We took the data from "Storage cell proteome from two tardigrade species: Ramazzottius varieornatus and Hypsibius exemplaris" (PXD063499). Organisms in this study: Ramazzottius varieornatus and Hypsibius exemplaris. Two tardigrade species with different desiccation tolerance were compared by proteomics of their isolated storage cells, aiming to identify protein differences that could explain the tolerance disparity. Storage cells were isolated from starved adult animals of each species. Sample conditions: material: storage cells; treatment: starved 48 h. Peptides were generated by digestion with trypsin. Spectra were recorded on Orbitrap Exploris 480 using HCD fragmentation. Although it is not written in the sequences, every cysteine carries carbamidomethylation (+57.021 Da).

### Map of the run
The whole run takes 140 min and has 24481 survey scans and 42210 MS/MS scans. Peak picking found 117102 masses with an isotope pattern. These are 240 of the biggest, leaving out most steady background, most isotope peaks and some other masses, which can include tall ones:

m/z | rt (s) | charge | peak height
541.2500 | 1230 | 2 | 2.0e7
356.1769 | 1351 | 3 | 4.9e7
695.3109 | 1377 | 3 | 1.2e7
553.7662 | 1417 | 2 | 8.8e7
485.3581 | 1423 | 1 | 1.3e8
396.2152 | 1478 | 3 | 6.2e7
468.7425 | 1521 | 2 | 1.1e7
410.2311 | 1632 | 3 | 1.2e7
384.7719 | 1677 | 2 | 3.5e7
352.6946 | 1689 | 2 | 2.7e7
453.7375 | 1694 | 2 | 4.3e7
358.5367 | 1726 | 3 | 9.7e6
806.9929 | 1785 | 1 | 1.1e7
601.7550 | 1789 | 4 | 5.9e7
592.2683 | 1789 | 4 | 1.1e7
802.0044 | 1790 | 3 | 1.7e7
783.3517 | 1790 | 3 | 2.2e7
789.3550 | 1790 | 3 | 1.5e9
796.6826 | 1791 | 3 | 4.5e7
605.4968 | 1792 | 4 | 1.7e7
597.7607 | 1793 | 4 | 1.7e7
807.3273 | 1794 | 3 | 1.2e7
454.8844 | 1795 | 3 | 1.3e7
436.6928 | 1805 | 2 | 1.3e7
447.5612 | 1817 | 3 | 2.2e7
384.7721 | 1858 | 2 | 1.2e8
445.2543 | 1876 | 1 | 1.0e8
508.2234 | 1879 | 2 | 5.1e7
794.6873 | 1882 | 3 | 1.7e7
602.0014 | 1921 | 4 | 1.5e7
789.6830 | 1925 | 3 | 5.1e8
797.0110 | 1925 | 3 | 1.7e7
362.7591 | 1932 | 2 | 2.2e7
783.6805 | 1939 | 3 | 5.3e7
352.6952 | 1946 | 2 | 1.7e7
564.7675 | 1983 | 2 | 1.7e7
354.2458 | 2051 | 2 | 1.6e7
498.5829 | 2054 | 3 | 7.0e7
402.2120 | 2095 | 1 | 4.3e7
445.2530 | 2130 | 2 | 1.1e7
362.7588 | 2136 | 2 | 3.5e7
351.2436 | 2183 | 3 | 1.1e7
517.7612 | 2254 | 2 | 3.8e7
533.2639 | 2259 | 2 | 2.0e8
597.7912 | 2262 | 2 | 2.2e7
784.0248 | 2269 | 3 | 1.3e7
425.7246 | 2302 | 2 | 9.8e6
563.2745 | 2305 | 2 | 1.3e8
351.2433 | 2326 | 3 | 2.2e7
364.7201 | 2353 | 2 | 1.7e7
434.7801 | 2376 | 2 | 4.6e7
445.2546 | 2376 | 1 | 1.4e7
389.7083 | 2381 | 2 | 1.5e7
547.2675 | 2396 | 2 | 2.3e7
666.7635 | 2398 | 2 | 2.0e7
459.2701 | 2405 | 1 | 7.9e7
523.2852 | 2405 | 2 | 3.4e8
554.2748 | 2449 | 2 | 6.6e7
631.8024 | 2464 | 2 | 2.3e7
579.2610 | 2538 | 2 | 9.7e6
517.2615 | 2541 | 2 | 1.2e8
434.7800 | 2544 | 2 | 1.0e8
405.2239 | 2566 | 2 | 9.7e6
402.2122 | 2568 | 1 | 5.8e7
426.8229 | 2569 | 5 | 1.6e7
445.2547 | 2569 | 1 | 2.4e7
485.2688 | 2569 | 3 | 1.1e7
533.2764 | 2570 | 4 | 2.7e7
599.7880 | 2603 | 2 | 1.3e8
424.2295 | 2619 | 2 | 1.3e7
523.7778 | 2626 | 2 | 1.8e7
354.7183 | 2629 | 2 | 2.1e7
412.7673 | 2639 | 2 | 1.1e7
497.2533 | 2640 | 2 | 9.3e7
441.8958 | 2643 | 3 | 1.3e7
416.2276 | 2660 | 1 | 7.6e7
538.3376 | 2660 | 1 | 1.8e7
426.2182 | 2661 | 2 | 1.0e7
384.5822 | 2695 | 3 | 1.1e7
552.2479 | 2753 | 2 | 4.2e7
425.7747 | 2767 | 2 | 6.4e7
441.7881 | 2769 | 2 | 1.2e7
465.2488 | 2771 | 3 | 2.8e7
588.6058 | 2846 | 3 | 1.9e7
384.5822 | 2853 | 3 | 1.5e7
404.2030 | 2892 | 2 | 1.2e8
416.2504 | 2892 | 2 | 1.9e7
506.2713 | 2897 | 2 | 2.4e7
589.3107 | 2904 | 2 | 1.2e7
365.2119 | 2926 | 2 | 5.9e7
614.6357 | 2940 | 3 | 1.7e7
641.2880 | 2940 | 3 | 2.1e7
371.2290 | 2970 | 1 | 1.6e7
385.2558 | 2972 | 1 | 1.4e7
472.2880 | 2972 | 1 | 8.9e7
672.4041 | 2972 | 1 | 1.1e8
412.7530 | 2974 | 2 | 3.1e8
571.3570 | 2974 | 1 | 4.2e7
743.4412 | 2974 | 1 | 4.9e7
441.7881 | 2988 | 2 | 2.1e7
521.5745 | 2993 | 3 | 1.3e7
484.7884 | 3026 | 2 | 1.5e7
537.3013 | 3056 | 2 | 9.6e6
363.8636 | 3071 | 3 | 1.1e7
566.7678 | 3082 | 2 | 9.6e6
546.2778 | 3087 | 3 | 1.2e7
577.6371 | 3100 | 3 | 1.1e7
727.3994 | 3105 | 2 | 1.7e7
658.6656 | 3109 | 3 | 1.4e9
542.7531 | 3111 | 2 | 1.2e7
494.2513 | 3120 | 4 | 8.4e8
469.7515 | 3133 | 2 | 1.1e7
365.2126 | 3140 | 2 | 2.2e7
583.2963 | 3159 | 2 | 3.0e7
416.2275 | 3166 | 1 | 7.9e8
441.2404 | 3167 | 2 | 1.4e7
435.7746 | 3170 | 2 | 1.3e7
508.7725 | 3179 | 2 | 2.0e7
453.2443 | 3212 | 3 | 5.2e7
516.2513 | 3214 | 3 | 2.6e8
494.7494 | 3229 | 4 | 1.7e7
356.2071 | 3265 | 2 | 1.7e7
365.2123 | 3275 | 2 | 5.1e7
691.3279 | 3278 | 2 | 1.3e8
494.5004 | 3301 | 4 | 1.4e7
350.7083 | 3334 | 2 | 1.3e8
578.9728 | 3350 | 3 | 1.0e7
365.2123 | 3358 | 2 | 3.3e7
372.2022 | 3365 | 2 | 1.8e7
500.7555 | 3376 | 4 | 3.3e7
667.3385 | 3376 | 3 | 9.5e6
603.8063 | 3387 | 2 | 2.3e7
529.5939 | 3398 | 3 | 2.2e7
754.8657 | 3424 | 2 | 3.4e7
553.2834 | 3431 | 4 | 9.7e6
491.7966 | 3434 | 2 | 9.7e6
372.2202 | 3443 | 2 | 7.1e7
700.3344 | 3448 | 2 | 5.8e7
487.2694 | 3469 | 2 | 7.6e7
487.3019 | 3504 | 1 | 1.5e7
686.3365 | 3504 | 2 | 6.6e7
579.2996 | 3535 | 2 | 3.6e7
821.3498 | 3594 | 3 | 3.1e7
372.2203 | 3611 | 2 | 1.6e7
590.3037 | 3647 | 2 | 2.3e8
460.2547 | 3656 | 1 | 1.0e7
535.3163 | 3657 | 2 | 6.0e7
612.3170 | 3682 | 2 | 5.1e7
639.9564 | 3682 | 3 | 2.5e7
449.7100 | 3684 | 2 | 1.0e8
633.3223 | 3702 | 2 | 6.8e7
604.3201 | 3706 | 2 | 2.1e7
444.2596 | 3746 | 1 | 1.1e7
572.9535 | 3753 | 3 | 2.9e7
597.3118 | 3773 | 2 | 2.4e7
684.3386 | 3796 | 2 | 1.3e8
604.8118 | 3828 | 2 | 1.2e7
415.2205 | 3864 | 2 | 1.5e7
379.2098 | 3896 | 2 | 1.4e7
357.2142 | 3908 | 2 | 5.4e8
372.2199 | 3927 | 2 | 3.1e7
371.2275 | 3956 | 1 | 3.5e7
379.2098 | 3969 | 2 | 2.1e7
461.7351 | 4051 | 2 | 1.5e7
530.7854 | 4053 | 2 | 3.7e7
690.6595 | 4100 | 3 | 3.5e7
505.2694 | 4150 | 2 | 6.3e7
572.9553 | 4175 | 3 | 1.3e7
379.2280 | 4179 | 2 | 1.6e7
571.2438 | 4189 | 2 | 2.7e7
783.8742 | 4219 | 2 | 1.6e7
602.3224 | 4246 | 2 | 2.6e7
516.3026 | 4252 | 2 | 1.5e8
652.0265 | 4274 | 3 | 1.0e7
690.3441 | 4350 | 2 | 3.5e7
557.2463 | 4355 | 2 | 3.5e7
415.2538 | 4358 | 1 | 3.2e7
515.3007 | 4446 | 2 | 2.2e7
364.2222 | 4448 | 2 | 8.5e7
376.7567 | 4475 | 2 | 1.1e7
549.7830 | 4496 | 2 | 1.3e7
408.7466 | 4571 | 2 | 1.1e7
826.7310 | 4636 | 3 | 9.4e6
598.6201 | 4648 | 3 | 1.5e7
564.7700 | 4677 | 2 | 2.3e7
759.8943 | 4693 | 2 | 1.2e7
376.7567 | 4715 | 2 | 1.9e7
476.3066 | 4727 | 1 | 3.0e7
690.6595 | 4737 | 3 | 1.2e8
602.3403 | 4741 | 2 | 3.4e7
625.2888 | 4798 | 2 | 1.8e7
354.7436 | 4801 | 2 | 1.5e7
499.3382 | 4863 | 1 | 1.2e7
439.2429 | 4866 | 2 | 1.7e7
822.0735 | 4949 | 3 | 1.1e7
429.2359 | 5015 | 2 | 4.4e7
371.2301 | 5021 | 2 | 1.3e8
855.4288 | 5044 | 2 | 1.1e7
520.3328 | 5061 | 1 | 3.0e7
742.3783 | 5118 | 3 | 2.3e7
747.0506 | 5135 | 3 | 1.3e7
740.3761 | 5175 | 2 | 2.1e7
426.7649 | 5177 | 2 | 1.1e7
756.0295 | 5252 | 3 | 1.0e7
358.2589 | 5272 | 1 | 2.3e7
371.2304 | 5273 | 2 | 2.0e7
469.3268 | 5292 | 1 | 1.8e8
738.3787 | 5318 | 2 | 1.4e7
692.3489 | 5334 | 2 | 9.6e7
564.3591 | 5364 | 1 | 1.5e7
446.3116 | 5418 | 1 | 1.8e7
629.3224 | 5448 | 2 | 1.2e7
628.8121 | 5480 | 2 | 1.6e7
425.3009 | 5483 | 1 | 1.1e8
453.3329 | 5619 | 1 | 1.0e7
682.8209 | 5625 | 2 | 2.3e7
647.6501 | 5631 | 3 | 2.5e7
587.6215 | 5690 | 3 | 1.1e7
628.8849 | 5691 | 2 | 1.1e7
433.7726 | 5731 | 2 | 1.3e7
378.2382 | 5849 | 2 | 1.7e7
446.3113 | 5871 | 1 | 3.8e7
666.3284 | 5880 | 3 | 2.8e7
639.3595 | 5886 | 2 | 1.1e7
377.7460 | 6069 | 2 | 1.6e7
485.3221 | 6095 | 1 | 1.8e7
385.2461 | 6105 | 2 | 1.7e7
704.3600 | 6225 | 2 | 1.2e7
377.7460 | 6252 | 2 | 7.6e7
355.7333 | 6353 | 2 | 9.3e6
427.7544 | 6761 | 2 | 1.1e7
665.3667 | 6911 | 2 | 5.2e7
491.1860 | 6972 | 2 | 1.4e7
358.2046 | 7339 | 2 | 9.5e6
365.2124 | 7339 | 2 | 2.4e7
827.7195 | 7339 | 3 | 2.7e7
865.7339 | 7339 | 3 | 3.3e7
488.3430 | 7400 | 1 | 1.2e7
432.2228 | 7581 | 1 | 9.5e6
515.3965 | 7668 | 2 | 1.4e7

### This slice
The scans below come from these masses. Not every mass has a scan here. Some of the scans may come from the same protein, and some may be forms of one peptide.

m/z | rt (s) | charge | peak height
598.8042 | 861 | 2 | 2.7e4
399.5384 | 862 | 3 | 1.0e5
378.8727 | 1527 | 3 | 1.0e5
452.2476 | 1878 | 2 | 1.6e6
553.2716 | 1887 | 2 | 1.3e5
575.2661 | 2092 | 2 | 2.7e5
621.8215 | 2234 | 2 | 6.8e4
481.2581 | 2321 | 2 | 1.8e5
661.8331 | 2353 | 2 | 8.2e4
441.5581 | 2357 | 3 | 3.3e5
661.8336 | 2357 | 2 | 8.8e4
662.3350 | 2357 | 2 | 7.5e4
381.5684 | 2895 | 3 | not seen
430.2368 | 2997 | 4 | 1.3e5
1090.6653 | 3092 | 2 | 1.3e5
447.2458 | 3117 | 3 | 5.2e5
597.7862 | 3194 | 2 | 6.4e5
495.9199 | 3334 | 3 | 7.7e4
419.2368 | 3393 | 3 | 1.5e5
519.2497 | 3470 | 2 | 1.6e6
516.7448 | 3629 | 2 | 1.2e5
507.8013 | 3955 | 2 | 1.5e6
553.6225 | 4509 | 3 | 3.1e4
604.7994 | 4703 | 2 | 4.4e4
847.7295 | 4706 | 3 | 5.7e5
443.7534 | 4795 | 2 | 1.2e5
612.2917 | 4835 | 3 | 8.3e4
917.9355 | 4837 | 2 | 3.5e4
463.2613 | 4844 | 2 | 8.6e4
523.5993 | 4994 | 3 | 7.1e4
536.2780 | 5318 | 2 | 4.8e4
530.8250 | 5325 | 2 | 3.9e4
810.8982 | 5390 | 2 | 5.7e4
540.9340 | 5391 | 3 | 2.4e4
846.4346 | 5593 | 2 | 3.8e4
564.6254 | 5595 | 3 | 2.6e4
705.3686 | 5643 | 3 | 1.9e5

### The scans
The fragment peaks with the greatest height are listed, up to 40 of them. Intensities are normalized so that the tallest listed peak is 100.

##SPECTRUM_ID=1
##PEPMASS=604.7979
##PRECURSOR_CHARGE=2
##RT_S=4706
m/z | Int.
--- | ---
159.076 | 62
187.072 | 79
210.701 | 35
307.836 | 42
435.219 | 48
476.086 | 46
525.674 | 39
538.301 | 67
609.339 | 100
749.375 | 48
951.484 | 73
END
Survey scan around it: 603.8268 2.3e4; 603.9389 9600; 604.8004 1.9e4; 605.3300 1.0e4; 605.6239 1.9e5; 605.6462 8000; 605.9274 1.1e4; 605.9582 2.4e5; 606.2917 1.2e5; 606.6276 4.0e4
Best match: DAADNLASIYR
Confidence: strong
Protein: Chorion peroxidase (BV898_01451, A0A1W0XBH2)
Marked peaks: 609.339 is y5, 187.072 is b2, 951.484 is y8, 538.301 is y4, 159.076 is a2

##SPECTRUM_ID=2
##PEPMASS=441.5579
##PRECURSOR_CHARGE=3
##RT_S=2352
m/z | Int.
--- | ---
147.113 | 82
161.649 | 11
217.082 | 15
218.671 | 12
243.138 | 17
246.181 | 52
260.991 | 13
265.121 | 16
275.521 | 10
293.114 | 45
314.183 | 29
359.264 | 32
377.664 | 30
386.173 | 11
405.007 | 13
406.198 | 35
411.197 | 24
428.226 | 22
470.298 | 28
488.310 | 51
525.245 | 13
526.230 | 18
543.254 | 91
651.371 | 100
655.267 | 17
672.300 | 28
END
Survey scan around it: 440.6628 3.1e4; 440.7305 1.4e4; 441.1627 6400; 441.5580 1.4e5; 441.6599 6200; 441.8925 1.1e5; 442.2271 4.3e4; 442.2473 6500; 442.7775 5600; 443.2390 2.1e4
Best match: KGGANDEYELVK
Confidence: very strong
Protein: Aquaporin-10 (BV898_04474, A0A1W0X2K2)
Marked peaks: 651.371 is y5, 543.254 is b6, 147.113 is y1, 246.181 is y2, 488.310 is y4, 293.114 is EY internal, 406.198 is YEL internal, 359.264 is y3, 314.183 is b4, 672.300 is b7, 470.298 is y4-H2O, 411.197 is b5-NH3, 428.226 is b5, 526.230 is b6-NH3, 655.267 is b7-NH3, 265.121 is EY-CO internal, 525.245 is b6-H2O

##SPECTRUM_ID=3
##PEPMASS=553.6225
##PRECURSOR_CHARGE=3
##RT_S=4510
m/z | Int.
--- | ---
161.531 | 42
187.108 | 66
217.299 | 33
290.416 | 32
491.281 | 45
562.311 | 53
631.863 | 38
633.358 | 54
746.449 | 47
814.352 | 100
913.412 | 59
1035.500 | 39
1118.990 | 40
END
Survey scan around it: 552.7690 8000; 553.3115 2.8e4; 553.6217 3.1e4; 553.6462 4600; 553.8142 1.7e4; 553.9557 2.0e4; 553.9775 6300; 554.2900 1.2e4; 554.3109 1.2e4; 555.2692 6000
Best match: DVNSHNFVLAAGLSSK
Confidence: strong
Protein: Carnitine O-palmitoyltransferase 2, mitochondrial (BV898_04293, A0A1W0X2Y8)
Marked peaks: 814.352 is b7, 187.108 is a2, 913.412 is b8, 633.358 is y7, 562.311 is y6, 746.449 is y8, 491.281 is y5

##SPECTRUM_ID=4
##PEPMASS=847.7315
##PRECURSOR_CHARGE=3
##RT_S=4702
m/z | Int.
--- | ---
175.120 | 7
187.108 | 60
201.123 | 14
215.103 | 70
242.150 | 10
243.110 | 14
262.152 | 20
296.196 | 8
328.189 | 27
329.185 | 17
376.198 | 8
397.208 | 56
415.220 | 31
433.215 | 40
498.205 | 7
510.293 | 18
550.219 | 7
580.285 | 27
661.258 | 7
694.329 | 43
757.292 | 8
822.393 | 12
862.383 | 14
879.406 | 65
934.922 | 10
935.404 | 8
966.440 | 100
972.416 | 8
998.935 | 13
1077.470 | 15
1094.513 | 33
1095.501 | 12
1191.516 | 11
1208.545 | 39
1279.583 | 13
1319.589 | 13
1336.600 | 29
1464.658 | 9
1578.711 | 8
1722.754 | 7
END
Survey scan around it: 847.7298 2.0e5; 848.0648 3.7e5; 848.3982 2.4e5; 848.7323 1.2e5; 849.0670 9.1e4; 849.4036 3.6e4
Best match: DVISLQYGSNQGANQSGQNFGNSR
Confidence: very strong
Protein: Calponin (BV898_11115, A0A1W0WHZ3)
Marked peaks: 966.440 is y9, 215.103 is b2, 879.406 is y8, 187.108 is a2, 397.208 is b4-H2O, 694.329 is y6, 433.215 is y4, 1208.545 is y11, 1094.513 is y10, 415.220 is b4, 1336.600 is y13, 580.285 is y5, 328.189 is b3, 262.152 is y2, 510.293 is b5-H2O, 329.185 is SLQ internal, 1077.470 is y10-NH3, 243.110 is NQ internal, 201.123 is IS internal, 862.383 is y8-NH3, 998.935 is y19-NH3++, 1319.589 is y13-NH3, 1279.583 is y12, 822.393 is y7, 1191.516 is y11-NH3, 242.150 is LQ internal, 1464.658 is y14, 1578.711 is y15, 376.198 is y3, 1722.754 is y17, 175.120 is y1

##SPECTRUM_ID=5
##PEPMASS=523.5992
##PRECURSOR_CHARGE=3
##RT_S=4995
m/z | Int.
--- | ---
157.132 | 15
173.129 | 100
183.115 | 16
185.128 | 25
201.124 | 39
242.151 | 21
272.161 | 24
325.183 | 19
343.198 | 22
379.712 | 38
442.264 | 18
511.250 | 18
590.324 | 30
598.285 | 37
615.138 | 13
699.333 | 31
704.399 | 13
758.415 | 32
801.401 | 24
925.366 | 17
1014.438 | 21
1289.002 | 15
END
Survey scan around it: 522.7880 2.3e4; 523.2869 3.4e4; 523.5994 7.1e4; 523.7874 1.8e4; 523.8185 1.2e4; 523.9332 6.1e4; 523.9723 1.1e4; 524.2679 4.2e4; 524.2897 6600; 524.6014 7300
Best match: SLAAVIADETSSNYK
Confidence: very strong
Protein: Annexin (BV898_07099, A0A1W0WUL5)
Marked peaks: 173.129 is a2, 201.124 is b2, 598.285 is y5, 699.333 is y6, 185.128 is LA internal, 272.161 is b3, 343.198 is b4, 1014.438 is y9, 242.151 is AAV internal, 325.183 is b4-H2O, 511.250 is y4, 442.264 is b5, 183.115 is b2-H2O, 157.132 is LA-CO internal

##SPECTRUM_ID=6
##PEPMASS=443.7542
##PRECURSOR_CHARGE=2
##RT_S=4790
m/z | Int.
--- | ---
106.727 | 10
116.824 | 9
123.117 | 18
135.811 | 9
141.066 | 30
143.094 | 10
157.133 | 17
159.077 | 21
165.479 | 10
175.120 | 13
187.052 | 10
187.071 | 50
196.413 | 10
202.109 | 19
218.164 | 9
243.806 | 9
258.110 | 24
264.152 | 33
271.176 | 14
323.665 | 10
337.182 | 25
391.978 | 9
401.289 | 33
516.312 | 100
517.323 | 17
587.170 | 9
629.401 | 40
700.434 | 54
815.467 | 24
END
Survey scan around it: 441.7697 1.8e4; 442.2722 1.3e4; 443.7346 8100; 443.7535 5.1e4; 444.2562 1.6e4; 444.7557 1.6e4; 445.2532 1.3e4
Best match: ADALDILR
Confidence: very strong
Protein: Importin-5 (BV898_17753, A0A9X6NIH5)
Marked peaks: 516.312 is y4, 700.434 is y6, 187.071 is b2, 629.401 is y5, 401.289 is y3, 815.467 is y7, 258.110 is b3, 159.077 is a2, 271.176 is y2-NH3, 175.120 is y1

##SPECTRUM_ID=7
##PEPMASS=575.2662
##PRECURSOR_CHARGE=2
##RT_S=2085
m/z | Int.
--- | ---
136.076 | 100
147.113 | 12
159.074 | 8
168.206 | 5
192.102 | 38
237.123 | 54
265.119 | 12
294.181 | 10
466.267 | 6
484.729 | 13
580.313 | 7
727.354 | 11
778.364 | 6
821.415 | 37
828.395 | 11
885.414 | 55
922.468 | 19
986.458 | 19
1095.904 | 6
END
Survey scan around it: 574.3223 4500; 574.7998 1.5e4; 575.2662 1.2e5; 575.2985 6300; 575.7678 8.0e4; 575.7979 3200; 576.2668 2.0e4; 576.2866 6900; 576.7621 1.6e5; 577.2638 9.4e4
Best match: YTGTM(ox)NTAFK
Confidence: very strong
Protein: Uncharacterized protein (BV898_02763, A0A1W0X714)
Marked peaks: 136.076 is imm Y, 885.414 is y8, 237.123 is a2, 821.415 is y8-CH4SO, 922.468 is y9-CH4SO, 986.458 is y9, 484.729 is y9-H2O++, 265.119 is b2, 147.113 is y1, 828.395 is y7, 727.354 is y6, 294.181 is y2, 580.313 is y5, 466.267 is y4

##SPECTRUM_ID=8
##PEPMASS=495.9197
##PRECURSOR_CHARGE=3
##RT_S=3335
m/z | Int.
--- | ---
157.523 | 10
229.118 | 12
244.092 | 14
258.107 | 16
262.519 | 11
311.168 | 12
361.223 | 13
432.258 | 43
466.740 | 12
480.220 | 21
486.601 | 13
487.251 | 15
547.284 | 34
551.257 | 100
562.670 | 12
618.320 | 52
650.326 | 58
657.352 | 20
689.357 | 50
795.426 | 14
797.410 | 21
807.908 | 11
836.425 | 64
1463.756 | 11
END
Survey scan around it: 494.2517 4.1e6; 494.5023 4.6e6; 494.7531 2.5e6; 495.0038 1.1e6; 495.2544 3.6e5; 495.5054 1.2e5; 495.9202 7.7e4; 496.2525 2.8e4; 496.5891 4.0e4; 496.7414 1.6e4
Best match: HEVNAVFAADAVSR
Confidence: very strong
Protein: 2-hydroxyacyl-CoA lyase 2 (BV898_00702, A0A1W0XE79)
Marked peaks: 551.257 is b5, 836.425 is y8, 650.326 is b6, 618.320 is y6, 689.357 is y7, 432.258 is y4, 547.284 is y5, 480.220 is b4, 258.107 is AAD internal, 361.223 is y3, 229.118 is EV internal

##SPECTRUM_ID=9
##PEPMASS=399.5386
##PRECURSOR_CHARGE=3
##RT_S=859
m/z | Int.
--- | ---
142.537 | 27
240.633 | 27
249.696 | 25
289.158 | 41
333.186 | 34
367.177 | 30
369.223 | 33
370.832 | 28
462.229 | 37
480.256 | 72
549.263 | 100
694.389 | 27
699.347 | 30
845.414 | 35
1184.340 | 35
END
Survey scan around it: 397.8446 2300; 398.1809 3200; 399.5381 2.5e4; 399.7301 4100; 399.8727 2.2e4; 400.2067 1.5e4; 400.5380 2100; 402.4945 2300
Best match: LTHQPASESAR
Confidence: very strong
Protein: Aquaporin-10 (BV898_04474, A0A1W0X2K2)
Marked peaks: 549.263 is y5, 480.256 is b4, 289.158 is b5++, 462.229 is y4, 845.414 is y8, 333.186 is y3, 699.347 is y7-H2O, 240.633 is b4++

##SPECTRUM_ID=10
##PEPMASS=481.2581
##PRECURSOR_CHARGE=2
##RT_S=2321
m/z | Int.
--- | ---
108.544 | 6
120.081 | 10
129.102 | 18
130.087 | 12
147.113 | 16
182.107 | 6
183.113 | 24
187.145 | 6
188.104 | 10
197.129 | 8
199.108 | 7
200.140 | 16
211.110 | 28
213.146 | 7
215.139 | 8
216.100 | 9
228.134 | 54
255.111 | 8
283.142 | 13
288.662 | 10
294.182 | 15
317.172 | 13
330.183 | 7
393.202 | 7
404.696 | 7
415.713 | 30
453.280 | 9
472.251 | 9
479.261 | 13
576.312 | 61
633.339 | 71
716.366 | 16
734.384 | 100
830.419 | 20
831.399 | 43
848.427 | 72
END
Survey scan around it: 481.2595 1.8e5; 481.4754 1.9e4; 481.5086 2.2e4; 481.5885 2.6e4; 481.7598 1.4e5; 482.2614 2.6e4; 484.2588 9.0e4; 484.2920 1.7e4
Best match: INTGPGQFK
Confidence: very strong
Protein: Calponin (BV898_11115, A0A1W0WHZ3)
Marked peaks: 734.384 is y7, 848.427 is y8, 633.339 is y6, 576.312 is y5, 228.134 is b2, 831.399 is y8-NH3, 415.713 is y8-H2O++, 211.110 is b2-NH3, 830.419 is y8-H2O, 129.102 is y1-H2O, 147.113 is y1, 200.140 is a2, 716.366 is y7-H2O, 294.182 is y2, 317.172 is y6++, 283.142 is PGQ internal, 479.261 is y4, 130.087 is y1-NH3, 120.081 is imm F, 288.662 is y5++, 188.104 is NT-CO internal, 216.100 is NT internal, 472.251 is precursor-H2O++

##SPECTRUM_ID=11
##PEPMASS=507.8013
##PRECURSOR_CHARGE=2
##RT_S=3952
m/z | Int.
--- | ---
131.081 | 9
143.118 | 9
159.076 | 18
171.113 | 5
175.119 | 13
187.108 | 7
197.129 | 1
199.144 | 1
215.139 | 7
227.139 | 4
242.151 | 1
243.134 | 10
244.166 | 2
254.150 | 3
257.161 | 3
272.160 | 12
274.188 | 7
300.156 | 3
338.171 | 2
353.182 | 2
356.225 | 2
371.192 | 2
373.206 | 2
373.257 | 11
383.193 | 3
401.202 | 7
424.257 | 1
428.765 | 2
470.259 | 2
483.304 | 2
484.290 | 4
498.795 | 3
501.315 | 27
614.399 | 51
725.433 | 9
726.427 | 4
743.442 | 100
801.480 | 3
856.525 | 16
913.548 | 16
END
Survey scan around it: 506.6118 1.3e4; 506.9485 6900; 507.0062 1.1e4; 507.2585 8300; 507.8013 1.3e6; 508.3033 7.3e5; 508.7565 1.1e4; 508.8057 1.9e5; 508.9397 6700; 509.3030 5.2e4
Best match: TGIELQVVR
Confidence: very strong
Protein: Aquaporin-10 (BV898_04474, A0A1W0X2K2)
Marked peaks: 743.442 is y6, 614.399 is y5, 501.315 is y4, 159.076 is b2, 856.525 is y7, 913.548 is y8, 175.119 is y1, 272.160 is b3, 373.257 is y3, 243.134 is IE internal, 143.118 is GI-CO internal, 131.081 is a2, 725.433 is y6-H2O, 274.188 is y2, 215.139 is IE-CO internal, 401.202 is b4, 171.113 is GI internal, 484.290 is y4-NH3, 300.156 is GIE internal, 254.150 is b3-H2O, 383.193 is b4-H2O, 498.795 is precursor-H2O++, 257.161 is y2-NH3, 353.182 is ELQ-H2O internal, 371.192 is ELQ internal, 244.166 is a3, 483.304 is y4-H2O, 428.765 is y7++, 470.259 is ELQV internal, 373.206 is a4, 199.144 is VV internal, 242.151 is LQ internal

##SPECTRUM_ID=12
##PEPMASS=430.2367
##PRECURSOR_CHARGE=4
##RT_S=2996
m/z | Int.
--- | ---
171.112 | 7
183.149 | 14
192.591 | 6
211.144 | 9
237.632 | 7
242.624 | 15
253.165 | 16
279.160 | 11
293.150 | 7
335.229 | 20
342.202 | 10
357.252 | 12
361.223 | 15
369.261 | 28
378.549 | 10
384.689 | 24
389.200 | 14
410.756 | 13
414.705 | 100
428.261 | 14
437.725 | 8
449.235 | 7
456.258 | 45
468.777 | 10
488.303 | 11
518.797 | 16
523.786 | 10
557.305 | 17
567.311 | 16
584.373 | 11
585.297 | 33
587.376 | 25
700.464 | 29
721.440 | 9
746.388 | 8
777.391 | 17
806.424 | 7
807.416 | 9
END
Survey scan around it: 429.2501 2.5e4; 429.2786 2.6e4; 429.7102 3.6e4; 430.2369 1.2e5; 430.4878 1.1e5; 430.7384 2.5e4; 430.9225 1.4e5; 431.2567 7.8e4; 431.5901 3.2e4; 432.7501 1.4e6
Best match: LRGEEPTDVHLNPIK
Confidence: very strong
Protein: 2-hydroxyacyl-CoA lyase 2 (BV898_00702, A0A1W0XE79)
Marked peaks: 456.258 is b4, 585.297 is b5, 557.305 is a5, 518.797 is y9++, 567.311 is y10++, 253.165 is b2-NH3, 361.223 is y6++, 428.261 is a4, 410.756 is y7++, 357.252 is y3, 584.373 is y5, 378.549 is y10+++, 721.440 is y6, 293.150 is b5++

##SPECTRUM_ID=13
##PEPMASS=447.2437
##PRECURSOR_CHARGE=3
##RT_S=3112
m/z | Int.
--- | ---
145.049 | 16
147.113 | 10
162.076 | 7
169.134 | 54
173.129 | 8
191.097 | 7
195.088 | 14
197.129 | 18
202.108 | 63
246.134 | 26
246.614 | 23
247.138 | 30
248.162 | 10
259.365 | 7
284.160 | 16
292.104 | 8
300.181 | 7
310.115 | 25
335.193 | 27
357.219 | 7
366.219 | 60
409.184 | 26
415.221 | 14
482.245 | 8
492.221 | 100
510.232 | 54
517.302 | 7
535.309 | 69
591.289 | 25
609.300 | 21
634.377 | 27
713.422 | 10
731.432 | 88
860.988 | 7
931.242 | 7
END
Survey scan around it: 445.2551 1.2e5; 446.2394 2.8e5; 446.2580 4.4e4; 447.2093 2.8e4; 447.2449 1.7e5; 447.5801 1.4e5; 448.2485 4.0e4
Best match: HGDVTVPVSLSTK
Confidence: very strong
Protein: Aquaporin-10 (BV898_04474, A0A1W0X2K2)
Marked peaks: 492.221 is b5-H2O, 731.432 is y7, 535.309 is y5, 366.219 is y7++, 169.134 is VP-CO internal, 510.232 is b5, 335.193 is y3, 634.377 is y6, 409.184 is b4, 591.289 is b6-H2O, 310.115 is b3, 246.614 is b5-H2O++, 609.300 is b6, 197.129 is VP internal, 284.160 is PVS internal, 195.088 is b2, 415.221 is DVTV internal, 248.162 is y2, 147.113 is y1, 713.422 is y7-H2O, 292.104 is b3-H2O, 517.302 is y5-H2O

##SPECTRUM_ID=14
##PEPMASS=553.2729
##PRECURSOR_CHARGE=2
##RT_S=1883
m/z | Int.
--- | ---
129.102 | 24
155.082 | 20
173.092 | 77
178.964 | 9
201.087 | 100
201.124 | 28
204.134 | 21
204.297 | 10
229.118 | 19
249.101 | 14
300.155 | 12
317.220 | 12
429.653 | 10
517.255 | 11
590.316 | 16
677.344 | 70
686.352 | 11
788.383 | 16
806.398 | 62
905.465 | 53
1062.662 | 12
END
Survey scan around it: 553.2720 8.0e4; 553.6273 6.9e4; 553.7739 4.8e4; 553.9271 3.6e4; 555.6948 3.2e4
Best match: AEVESGSELGK
Confidence: very strong
Protein: Adenylate kinase (BV898_02719, A0A1W0X6W7)
Marked peaks: 201.087 is b2, 173.092 is a2, 677.344 is y7, 806.398 is y8, 905.465 is y9, 201.124 is EV-CO internal, 129.102 is y1-H2O, 204.134 is y2, 229.118 is EV internal, 788.383 is y8-H2O, 590.316 is y6, 300.155 is b3, 317.220 is y3

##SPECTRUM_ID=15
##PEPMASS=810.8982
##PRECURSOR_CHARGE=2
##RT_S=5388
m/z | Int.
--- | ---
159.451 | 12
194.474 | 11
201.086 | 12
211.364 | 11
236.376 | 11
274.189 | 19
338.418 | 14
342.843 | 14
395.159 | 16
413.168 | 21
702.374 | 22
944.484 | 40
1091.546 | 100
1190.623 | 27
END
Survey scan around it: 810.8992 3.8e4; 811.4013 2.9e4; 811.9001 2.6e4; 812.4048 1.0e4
Best match: EAETVFNQLDAEVR
Confidence: strong
Protein: Importin-5 (BV898_17753, A0A9X6NIH5)
Marked peaks: 1091.546 is y9, 944.484 is y8, 1190.623 is y10, 702.374 is y6, 413.168 is b4-H2O, 274.189 is y2, 201.086 is b2

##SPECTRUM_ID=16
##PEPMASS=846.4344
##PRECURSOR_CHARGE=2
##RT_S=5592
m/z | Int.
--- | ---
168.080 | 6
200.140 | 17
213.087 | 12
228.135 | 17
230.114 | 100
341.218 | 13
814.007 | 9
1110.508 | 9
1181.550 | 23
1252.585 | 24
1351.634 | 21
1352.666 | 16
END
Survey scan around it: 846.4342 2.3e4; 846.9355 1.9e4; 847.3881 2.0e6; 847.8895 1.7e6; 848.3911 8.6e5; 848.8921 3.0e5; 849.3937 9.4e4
Best match: NLIVAATNDDTFEIR
Confidence: strong
Protein: Importin-5 (BV898_17753, A0A9X6NIH5)
Marked peaks: 1252.585 is y11, 1181.550 is y10, 1351.634 is y12, 228.135 is b2, 200.140 is a2, 341.218 is b3, 1110.508 is y9

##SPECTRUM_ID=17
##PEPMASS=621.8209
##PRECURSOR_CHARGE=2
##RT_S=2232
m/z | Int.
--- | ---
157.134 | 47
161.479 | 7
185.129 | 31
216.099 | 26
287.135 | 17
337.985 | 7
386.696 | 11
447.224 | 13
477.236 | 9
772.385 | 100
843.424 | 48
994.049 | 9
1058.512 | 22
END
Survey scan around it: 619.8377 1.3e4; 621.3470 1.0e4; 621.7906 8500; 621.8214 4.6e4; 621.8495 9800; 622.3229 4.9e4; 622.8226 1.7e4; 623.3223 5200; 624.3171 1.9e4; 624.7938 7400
Best match: ALSQAPEVNDAK
Confidence: strong
Protein: Annexin (BV898_07099, A0A1W0WUL5)
Marked peaks: 772.385 is y7, 843.424 is y8, 157.134 is a2, 185.129 is b2, 216.099 is SQ internal, 1058.512 is y10, 287.135 is SQA internal, 447.224 is y4, 386.696 is y7++, 477.236 is y9-H2O++

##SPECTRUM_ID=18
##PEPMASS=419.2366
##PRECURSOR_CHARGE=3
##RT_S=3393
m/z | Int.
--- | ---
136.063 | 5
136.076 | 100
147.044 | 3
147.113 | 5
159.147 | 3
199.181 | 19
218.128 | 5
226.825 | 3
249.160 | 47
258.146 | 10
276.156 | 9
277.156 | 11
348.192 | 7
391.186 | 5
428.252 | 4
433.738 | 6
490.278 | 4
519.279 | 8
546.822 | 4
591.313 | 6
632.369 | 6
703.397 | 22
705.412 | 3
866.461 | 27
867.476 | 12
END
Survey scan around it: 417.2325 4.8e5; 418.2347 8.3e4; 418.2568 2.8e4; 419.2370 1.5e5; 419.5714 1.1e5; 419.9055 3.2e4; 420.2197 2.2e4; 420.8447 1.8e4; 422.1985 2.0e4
Best match: YIIYAIKDEK
Confidence: very strong
Protein: Cofilin/actin-depolymerizing factor-like protein (BV898_16599, A0A9X6NFM8)
Marked peaks: 136.076 is imm Y, 249.160 is a2, 866.461 is y7, 703.397 is y6, 277.156 is b2, 258.146 is y2-H2O, 276.156 is y2, 519.279 is y4, 348.192 is IYA internal, 632.369 is y5, 433.738 is y7++, 391.186 is y3, 147.113 is y1, 546.822 is y9++, 428.252 is AIKD internal, 490.278 is y8++

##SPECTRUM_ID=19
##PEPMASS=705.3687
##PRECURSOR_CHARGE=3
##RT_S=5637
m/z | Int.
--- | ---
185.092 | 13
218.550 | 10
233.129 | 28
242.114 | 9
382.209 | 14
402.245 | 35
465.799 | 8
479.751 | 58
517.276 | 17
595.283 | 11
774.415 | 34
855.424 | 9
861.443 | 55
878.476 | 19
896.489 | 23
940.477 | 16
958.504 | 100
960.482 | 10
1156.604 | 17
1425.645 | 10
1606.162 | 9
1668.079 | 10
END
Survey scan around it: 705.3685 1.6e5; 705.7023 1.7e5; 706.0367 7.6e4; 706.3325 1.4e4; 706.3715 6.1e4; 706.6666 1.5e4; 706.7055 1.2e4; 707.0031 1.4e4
Best match: LGLPVGQSGSPYPSGSLDGIGR
Confidence: strong
Protein: Uncharacterized protein (BV898_02763, A0A1W0X714)
Marked peaks: 958.504 is y10, 479.751 is y10++, 861.443 is y9, 402.245 is y4, 774.415 is y8, 896.489 is b10, 878.476 is b10-H2O, 1156.604 is b12, 517.276 is y5, 940.477 is y10-H2O, 382.209 is PVGQ internal, 185.092 is SP internal, 242.114 is GSP internal

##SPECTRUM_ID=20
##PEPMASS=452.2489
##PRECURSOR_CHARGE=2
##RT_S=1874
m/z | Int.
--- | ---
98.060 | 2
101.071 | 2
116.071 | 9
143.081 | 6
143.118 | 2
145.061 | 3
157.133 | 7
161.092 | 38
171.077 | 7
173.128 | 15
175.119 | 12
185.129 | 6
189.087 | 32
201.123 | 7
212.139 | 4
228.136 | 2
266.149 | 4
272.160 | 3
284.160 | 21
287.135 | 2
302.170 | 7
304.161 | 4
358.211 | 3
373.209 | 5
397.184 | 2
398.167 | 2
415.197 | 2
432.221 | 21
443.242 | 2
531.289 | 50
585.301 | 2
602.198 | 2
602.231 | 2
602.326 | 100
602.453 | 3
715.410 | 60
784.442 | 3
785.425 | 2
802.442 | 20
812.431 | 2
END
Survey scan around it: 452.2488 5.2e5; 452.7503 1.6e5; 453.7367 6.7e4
Best match: TSLAVQER
Confidence: very strong
Protein: Uncharacterized protein (BV898_02763, A0A1W0X714)
Marked peaks: 602.326 is y5, 715.410 is y6, 531.289 is y4, 161.092 is a2, 189.087 is b2, 284.160 is b3-H2O, 432.221 is y3, 802.442 is y7, 173.128 is SL-CO internal, 175.119 is y1, 157.133 is LA-CO internal, 171.077 is b2-H2O, 302.170 is b3, 201.123 is SL internal, 185.129 is LA internal, 373.209 is b4, 304.161 is y2, 266.149 is y4++, 358.211 is y6++, 272.160 is SLA internal, 287.135 is y2-NH3, 443.242 is precursor-H2O++, 415.197 is y3-NH3, 585.301 is y5-NH3, 101.071 is imm Q, 228.136 is VQ internal

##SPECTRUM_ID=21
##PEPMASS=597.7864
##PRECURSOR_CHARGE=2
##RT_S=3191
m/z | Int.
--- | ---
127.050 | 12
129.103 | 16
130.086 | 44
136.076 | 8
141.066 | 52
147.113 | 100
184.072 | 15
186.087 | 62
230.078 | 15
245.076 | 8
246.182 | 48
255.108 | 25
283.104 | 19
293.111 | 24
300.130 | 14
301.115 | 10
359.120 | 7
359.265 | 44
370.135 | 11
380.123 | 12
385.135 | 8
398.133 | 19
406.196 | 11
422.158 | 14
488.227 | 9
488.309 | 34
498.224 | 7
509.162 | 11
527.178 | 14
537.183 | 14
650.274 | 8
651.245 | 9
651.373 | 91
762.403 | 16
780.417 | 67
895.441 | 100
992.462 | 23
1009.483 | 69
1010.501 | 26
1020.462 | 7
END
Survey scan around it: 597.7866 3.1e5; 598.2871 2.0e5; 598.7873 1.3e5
Relative to scan 2, the neutral mass is about 128.09 Da lighter. The peaks in common include that scan's y1, y2, y3, y4 and y5. Shifted by that mass: that scan's b4 to 186.087 (b3 here), b5 to 300.130 (b4 here).
Best match: GGANDEYELVK
Confidence: very strong
Protein: Aquaporin-10 (BV898_04474, A0A1W0X2K2)
Marked peaks: 147.113 is y1, 895.441 is y7, 651.373 is y5, 1009.483 is y8, 780.417 is y6, 186.087 is b3, 246.182 is y2, 359.265 is y3, 130.086 is y1-NH3, 488.309 is y4, 293.111 is EY internal, 992.462 is y8-NH3, 283.104 is b4-NH3, 398.133 is b5-NH3, 762.403 is y6-H2O, 129.103 is y1-H2O, 230.078 is ND internal, 527.178 is b6-NH3, 422.158 is EYE internal, 537.183 is DEYE internal, 300.130 is b4, 406.196 is YEL internal, 301.115 is AND internal, 245.076 is DE internal, 136.076 is imm Y, 359.120 is NDE internal

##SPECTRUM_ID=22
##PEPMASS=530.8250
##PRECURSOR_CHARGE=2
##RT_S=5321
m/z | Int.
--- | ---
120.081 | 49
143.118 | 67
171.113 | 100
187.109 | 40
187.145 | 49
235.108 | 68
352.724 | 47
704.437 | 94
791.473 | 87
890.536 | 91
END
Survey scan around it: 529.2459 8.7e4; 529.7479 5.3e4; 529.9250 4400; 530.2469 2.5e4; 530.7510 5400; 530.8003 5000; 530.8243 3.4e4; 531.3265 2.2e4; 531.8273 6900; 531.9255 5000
Best match: VAVSPISIFK
Confidence: moderate
Protein: Fragile X mental retardation syndrome-related protein 1 (BV898_11609, A0A1W0WFY5), if the peptide is right
Marked peaks: 171.113 is b2, 704.437 is y6, 890.536 is y8, 791.473 is y7, 143.118 is a2, 120.081 is imm F, 352.724 is y6++, 187.109 is VS internal

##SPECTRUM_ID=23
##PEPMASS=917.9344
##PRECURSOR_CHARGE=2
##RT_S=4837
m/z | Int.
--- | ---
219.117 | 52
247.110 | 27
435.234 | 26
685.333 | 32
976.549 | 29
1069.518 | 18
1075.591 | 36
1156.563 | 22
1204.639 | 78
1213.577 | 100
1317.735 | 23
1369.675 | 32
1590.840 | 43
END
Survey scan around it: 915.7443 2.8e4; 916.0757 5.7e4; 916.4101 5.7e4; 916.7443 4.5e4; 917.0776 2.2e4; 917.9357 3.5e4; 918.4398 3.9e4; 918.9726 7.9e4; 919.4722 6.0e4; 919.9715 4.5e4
Best match: GGYSTGVGSGLVDSYPYR
Confidence: strong
Protein: Uncharacterized protein (BV898_02763, A0A1W0X714)
Marked peaks: 1213.577 is y11, 1369.675 is y13, 685.333 is y5, 435.234 is y3, 1156.563 is y10, 1069.518 is y9

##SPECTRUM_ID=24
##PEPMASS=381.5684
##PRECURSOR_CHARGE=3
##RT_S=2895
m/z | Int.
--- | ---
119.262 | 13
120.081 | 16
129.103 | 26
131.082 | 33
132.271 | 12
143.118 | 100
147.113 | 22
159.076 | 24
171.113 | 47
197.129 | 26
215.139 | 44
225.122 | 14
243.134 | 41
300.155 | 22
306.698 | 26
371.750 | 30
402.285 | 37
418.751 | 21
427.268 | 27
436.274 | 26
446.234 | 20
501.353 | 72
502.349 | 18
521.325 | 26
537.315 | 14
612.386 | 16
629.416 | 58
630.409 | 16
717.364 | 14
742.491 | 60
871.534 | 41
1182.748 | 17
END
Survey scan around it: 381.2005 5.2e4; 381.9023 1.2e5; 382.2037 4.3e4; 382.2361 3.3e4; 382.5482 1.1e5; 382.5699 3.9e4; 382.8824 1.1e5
Against scan 11, the neutral mass is about 128.10 Da heavier. Shared peaks include that scan's b2. Moved by the same mass: scan 11's y2 to 402.285 (y3 here), y3 to 501.353 (y4 here), y4 to 629.416 (y5 here), y5 to 742.491 (y6 here), y6 to 871.534 (y7 here).
Best match: TGIELQVVRK
Confidence: very strong
Protein: Aquaporin-10 (BV898_04474, A0A1W0X2K2)
Marked peaks: 143.118 is GI-CO internal, 501.353 is y4, 742.491 is y6, 629.416 is y5, 171.113 is GI internal, 215.139 is IE-CO internal, 243.134 is IE internal, 871.534 is y7, 402.285 is y3, 131.082 is a2, 371.750 is y6++, 427.268 is y7-H2O++, 306.698 is y5-NH3++, 436.274 is y7++, 129.103 is y1-H2O, 521.325 is y9++, 159.076 is b2, 300.155 is GIE internal, 147.113 is y1, 612.386 is y5-NH3, 225.122 is IE-H2O internal

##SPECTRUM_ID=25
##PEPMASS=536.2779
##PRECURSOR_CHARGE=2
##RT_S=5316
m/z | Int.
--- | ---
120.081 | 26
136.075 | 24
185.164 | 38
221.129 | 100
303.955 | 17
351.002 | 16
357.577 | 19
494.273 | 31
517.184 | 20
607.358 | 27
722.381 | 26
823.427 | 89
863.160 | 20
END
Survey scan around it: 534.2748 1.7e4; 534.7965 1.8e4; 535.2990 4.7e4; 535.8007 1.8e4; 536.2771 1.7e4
Best match: TFTDIFATR
Confidence: strong
Protein: Annexin (BV898_07099, A0A1W0WUL5)
Marked peaks: 221.129 is a2, 823.427 is y7, 494.273 is y4, 607.358 is y5, 722.381 is y6, 120.081 is imm F

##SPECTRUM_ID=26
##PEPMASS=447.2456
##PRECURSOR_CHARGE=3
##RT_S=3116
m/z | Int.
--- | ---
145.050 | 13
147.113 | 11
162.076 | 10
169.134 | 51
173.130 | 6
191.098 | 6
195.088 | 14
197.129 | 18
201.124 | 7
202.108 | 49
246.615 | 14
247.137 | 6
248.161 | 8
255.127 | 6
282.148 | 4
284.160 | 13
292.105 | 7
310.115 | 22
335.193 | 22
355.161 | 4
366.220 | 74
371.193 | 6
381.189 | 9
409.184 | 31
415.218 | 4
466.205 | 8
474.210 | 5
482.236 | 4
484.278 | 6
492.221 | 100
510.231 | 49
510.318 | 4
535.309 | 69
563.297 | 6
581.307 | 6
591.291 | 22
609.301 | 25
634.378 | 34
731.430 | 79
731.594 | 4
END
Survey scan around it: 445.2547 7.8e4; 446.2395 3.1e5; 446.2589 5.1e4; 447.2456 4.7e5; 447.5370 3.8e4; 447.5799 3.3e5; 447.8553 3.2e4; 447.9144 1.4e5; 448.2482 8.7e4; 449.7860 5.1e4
Same precursor as scan 13 and at about the same time. The peaks in common include scan 13's b6, y1, y2, y3, y5, y6, y7 and y7++.
Best match: HGDVTVPVSLSTK
Confidence: very strong
Protein: Aquaporin-10 (BV898_04474, A0A1W0X2K2)
Marked peaks: 492.221 is b5-H2O, 731.430 is y7, 366.220 is y7++, 535.309 is y5, 169.134 is VP-CO internal, 510.231 is b5, 634.378 is y6, 409.184 is b4, 609.301 is b6, 591.291 is b6-H2O, 310.115 is b3, 335.193 is y3, 197.129 is VP internal, 246.615 is b5-H2O++, 195.088 is b2, 284.160 is PVS internal, 147.113 is y1, 381.189 is a4, 248.161 is y2, 292.105 is b3-H2O, 201.124 is VT internal, 581.307 is a6, 173.130 is VT-CO internal, 484.278 is PVSLS internal, 482.236 is a5, 415.218 is DVTV internal

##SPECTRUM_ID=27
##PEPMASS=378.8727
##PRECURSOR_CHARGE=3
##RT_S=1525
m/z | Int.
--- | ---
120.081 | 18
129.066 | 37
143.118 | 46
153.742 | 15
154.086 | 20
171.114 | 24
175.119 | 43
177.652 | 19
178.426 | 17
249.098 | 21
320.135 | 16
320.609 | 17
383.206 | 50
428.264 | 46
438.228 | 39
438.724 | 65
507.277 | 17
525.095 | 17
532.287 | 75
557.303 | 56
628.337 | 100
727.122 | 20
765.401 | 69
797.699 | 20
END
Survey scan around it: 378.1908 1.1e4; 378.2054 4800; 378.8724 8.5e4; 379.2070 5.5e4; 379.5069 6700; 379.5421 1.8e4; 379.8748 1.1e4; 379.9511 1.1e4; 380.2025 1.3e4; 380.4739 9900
Best match: AGLQHAEGPVR
Confidence: very strong
Protein: Importin-5 (BV898_17753, A0A9X6NIH5)
Marked peaks: 628.337 is y6, 532.287 is y10++, 765.401 is y7, 438.724 is y8-NH3++, 557.303 is y5, 383.206 is y7++, 428.264 is y4, 143.118 is GL-CO internal, 175.119 is y1, 438.228 is y8-H2O++, 129.066 is b2, 171.114 is GL internal, 507.277 is b5

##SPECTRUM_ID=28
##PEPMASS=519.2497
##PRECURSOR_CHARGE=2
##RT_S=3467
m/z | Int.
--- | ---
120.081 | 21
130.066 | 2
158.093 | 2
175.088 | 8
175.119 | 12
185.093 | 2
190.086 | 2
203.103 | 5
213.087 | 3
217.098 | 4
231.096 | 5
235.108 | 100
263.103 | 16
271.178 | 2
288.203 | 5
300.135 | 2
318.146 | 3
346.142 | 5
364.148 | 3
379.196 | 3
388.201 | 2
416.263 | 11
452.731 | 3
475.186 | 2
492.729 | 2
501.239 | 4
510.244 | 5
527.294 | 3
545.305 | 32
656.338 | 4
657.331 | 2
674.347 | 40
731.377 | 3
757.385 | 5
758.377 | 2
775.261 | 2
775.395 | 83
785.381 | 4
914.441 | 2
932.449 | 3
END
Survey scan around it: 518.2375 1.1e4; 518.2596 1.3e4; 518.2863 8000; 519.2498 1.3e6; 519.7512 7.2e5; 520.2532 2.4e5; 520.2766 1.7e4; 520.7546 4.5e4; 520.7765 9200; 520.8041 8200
Best match: DFTEEQLR
Confidence: very strong
Protein: Calponin (BV898_11115, A0A1W0WHZ3)
Marked peaks: 235.108 is a2, 775.395 is y6, 674.347 is y5, 545.305 is y4, 120.081 is imm F, 263.103 is b2, 175.119 is y1, 416.263 is y3, 203.103 is TE-CO internal, 231.096 is TE internal, 346.142 is b3-H2O, 288.203 is y2, 757.385 is y6-H2O, 510.244 is precursor-H2O++, 656.338 is y5-H2O, 213.087 is TE-H2O internal, 452.731 is y7-H2O++, 527.294 is y4-H2O, 364.148 is b3, 379.196 is y6-H2O++, 271.178 is y2-NH3, 388.201 is y6++, 475.186 is b4-H2O, 158.093 is y1-NH3

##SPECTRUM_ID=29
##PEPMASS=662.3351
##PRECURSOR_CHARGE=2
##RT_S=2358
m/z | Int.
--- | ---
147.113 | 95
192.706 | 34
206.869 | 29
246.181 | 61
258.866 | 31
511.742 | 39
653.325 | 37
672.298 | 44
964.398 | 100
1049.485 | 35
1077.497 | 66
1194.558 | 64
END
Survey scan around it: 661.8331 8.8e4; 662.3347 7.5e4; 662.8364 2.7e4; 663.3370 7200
Best match: KGGANDEYELVK with an M+1 precursor
Confidence: strong
Protein: Aquaporin-10 (BV898_04474, A0A1W0X2K2)
Marked peaks: 964.398 is b9, 147.113 is y1, 1077.497 is b10, 1194.558 is y11, 246.181 is y2, 672.298 is b7, 653.325 is precursor-NH3++, 1049.485 is a10

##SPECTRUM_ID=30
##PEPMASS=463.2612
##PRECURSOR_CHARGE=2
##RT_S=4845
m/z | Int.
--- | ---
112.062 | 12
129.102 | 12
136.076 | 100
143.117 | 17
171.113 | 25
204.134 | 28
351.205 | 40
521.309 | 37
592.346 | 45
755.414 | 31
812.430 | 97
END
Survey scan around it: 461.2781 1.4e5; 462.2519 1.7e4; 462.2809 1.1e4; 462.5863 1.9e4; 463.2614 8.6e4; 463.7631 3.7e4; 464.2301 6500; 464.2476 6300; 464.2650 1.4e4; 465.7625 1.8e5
Best match: IGYAGLFGK
Confidence: very strong
Protein: 2-hydroxyacyl-CoA lyase 2 (BV898_00702, A0A1W0XE79)
Marked peaks: 136.076 is imm Y, 812.430 is y8, 592.346 is y6, 351.205 is y3, 521.309 is y5, 755.414 is y7, 204.134 is y2, 171.113 is b2, 143.117 is a2, 129.102 is y1-H2O

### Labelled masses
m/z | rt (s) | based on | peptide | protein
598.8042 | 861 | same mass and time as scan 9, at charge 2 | LTHQPASESAR | Aquaporin-10 (A0A1W0X2K2)
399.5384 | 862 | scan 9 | LTHQPASESAR | Aquaporin-10 (A0A1W0X2K2)
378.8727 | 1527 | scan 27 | AGLQHAEGPVR | Importin-5 (A0A9X6NIH5)
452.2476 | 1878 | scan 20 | TSLAVQER | Uncharacterized protein (A0A1W0X714)
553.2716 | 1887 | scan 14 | AEVESGSELGK | Adenylate kinase (A0A1W0X6W7)
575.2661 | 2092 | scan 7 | YTGTM(ox)NTAFK | Uncharacterized protein (A0A1W0X714)
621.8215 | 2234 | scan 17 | ALSQAPEVNDAK | Annexin (A0A1W0WUL5)
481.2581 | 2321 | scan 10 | INTGPGQFK | Calponin (A0A1W0WHZ3)
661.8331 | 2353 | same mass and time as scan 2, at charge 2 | KGGANDEYELVK | Aquaporin-10 (A0A1W0X2K2)
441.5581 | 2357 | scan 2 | KGGANDEYELVK | Aquaporin-10 (A0A1W0X2K2)
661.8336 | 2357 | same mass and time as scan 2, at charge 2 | KGGANDEYELVK | Aquaporin-10 (A0A1W0X2K2)
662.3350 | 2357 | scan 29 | KGGANDEYELVK with an M+1 precursor | Aquaporin-10 (A0A1W0X2K2)
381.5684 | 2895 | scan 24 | TGIELQVVRK | Aquaporin-10 (A0A1W0X2K2)
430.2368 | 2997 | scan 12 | LRGEEPTDVHLNPIK | 2-hydroxyacyl-CoA lyase 2 (A0A1W0XE79)
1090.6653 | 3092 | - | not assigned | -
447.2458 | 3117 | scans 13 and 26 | HGDVTVPVSLSTK | Aquaporin-10 (A0A1W0X2K2)
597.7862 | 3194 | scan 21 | GGANDEYELVK | Aquaporin-10 (A0A1W0X2K2)
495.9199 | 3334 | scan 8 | HEVNAVFAADAVSR | 2-hydroxyacyl-CoA lyase 2 (A0A1W0XE79)
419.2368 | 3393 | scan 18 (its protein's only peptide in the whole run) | YIIYAIKDEK | Cofilin/actin-depolymerizing factor-like protein (A0A9X6NFM8) (rests on one peptide)
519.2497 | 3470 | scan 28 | DFTEEQLR | Calponin (A0A1W0WHZ3)
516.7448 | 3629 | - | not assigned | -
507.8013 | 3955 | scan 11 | TGIELQVVR | Aquaporin-10 (A0A1W0X2K2)
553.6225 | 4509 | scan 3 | DVNSHNFVLAAGLSSK | Carnitine O-palmitoyltransferase 2, mitochondrial (A0A1W0X2Y8)
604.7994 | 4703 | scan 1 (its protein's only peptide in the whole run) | DAADNLASIYR | Chorion peroxidase (A0A1W0XBH2) (rests on one peptide)
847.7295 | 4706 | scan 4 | DVISLQYGSNQGANQSGQNFGNSR | Calponin (A0A1W0WHZ3)
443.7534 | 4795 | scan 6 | ADALDILR | Importin-5 (A0A9X6NIH5)
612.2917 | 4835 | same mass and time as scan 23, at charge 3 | GGYSTGVGSGLVDSYPYR | Uncharacterized protein (A0A1W0X714)
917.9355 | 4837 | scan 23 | GGYSTGVGSGLVDSYPYR | Uncharacterized protein (A0A1W0X714)
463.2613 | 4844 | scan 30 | IGYAGLFGK | 2-hydroxyacyl-CoA lyase 2 (A0A1W0XE79)
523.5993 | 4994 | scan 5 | SLAAVIADETSSNYK | Annexin (A0A1W0WUL5)
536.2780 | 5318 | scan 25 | TFTDIFATR | Annexin (A0A1W0WUL5)
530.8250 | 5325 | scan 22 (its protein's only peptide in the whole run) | VAVSPISIFK (uncertain) | Fragile X mental retardation syndrome-related protein 1 (A0A1W0WFY5), if the peptide is right (rests on one peptide)
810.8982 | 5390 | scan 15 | EAETVFNQLDAEVR | Importin-5 (A0A9X6NIH5)
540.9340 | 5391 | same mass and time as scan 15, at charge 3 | EAETVFNQLDAEVR | Importin-5 (A0A9X6NIH5)
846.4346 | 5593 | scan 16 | NLIVAATNDDTFEIR | Importin-5 (A0A9X6NIH5)
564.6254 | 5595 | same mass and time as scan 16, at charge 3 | NLIVAATNDDTFEIR | Importin-5 (A0A9X6NIH5)
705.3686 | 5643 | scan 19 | LGLPVGQSGSPYPSGSLDGIGR | Uncharacterized protein (A0A1W0X714)

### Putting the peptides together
- Scans 2, 9, 11, 13, 21, 24, 26 and 29: 6 peptides of Aquaporin-10 (BV898_04474, A0A1W0X2K2). These scans cover residues 41-51, 408-428 and 434-446 of its 455 residues.
- Scans 4, 10 and 28: 3 peptides of Calponin (BV898_11115, A0A1W0WHZ3). These scans cover residues 122-130, 199-206 and 210-233 of its 235 residues.
- Scans 5, 17 and 25: 3 peptides of Annexin (BV898_07099, A0A1W0WUL5). These scans cover residues 131-142, 241-249 and 343-357 of its 368 residues.
- Scans 6, 15, 16 and 27: 4 peptides of Importin-5 (BV898_17753, A0A9X6NIH5). These scans cover residues 23-36, 180-194, 688-695 and 921-931 of its 1125 residues.
- Scans 7, 19, 20 and 23: 4 peptides of Uncharacterized protein (BV898_02763, A0A1W0X714). These scans cover residues 69-76, 136-167 and 226-243 of its 413 residues.
- Scans 8, 12 and 30: 3 peptides of 2-hydroxyacyl-CoA lyase 2 (BV898_00702, A0A1W0XE79). These scans cover residues 57-65, 117-130 and 460-474 of its 657 residues.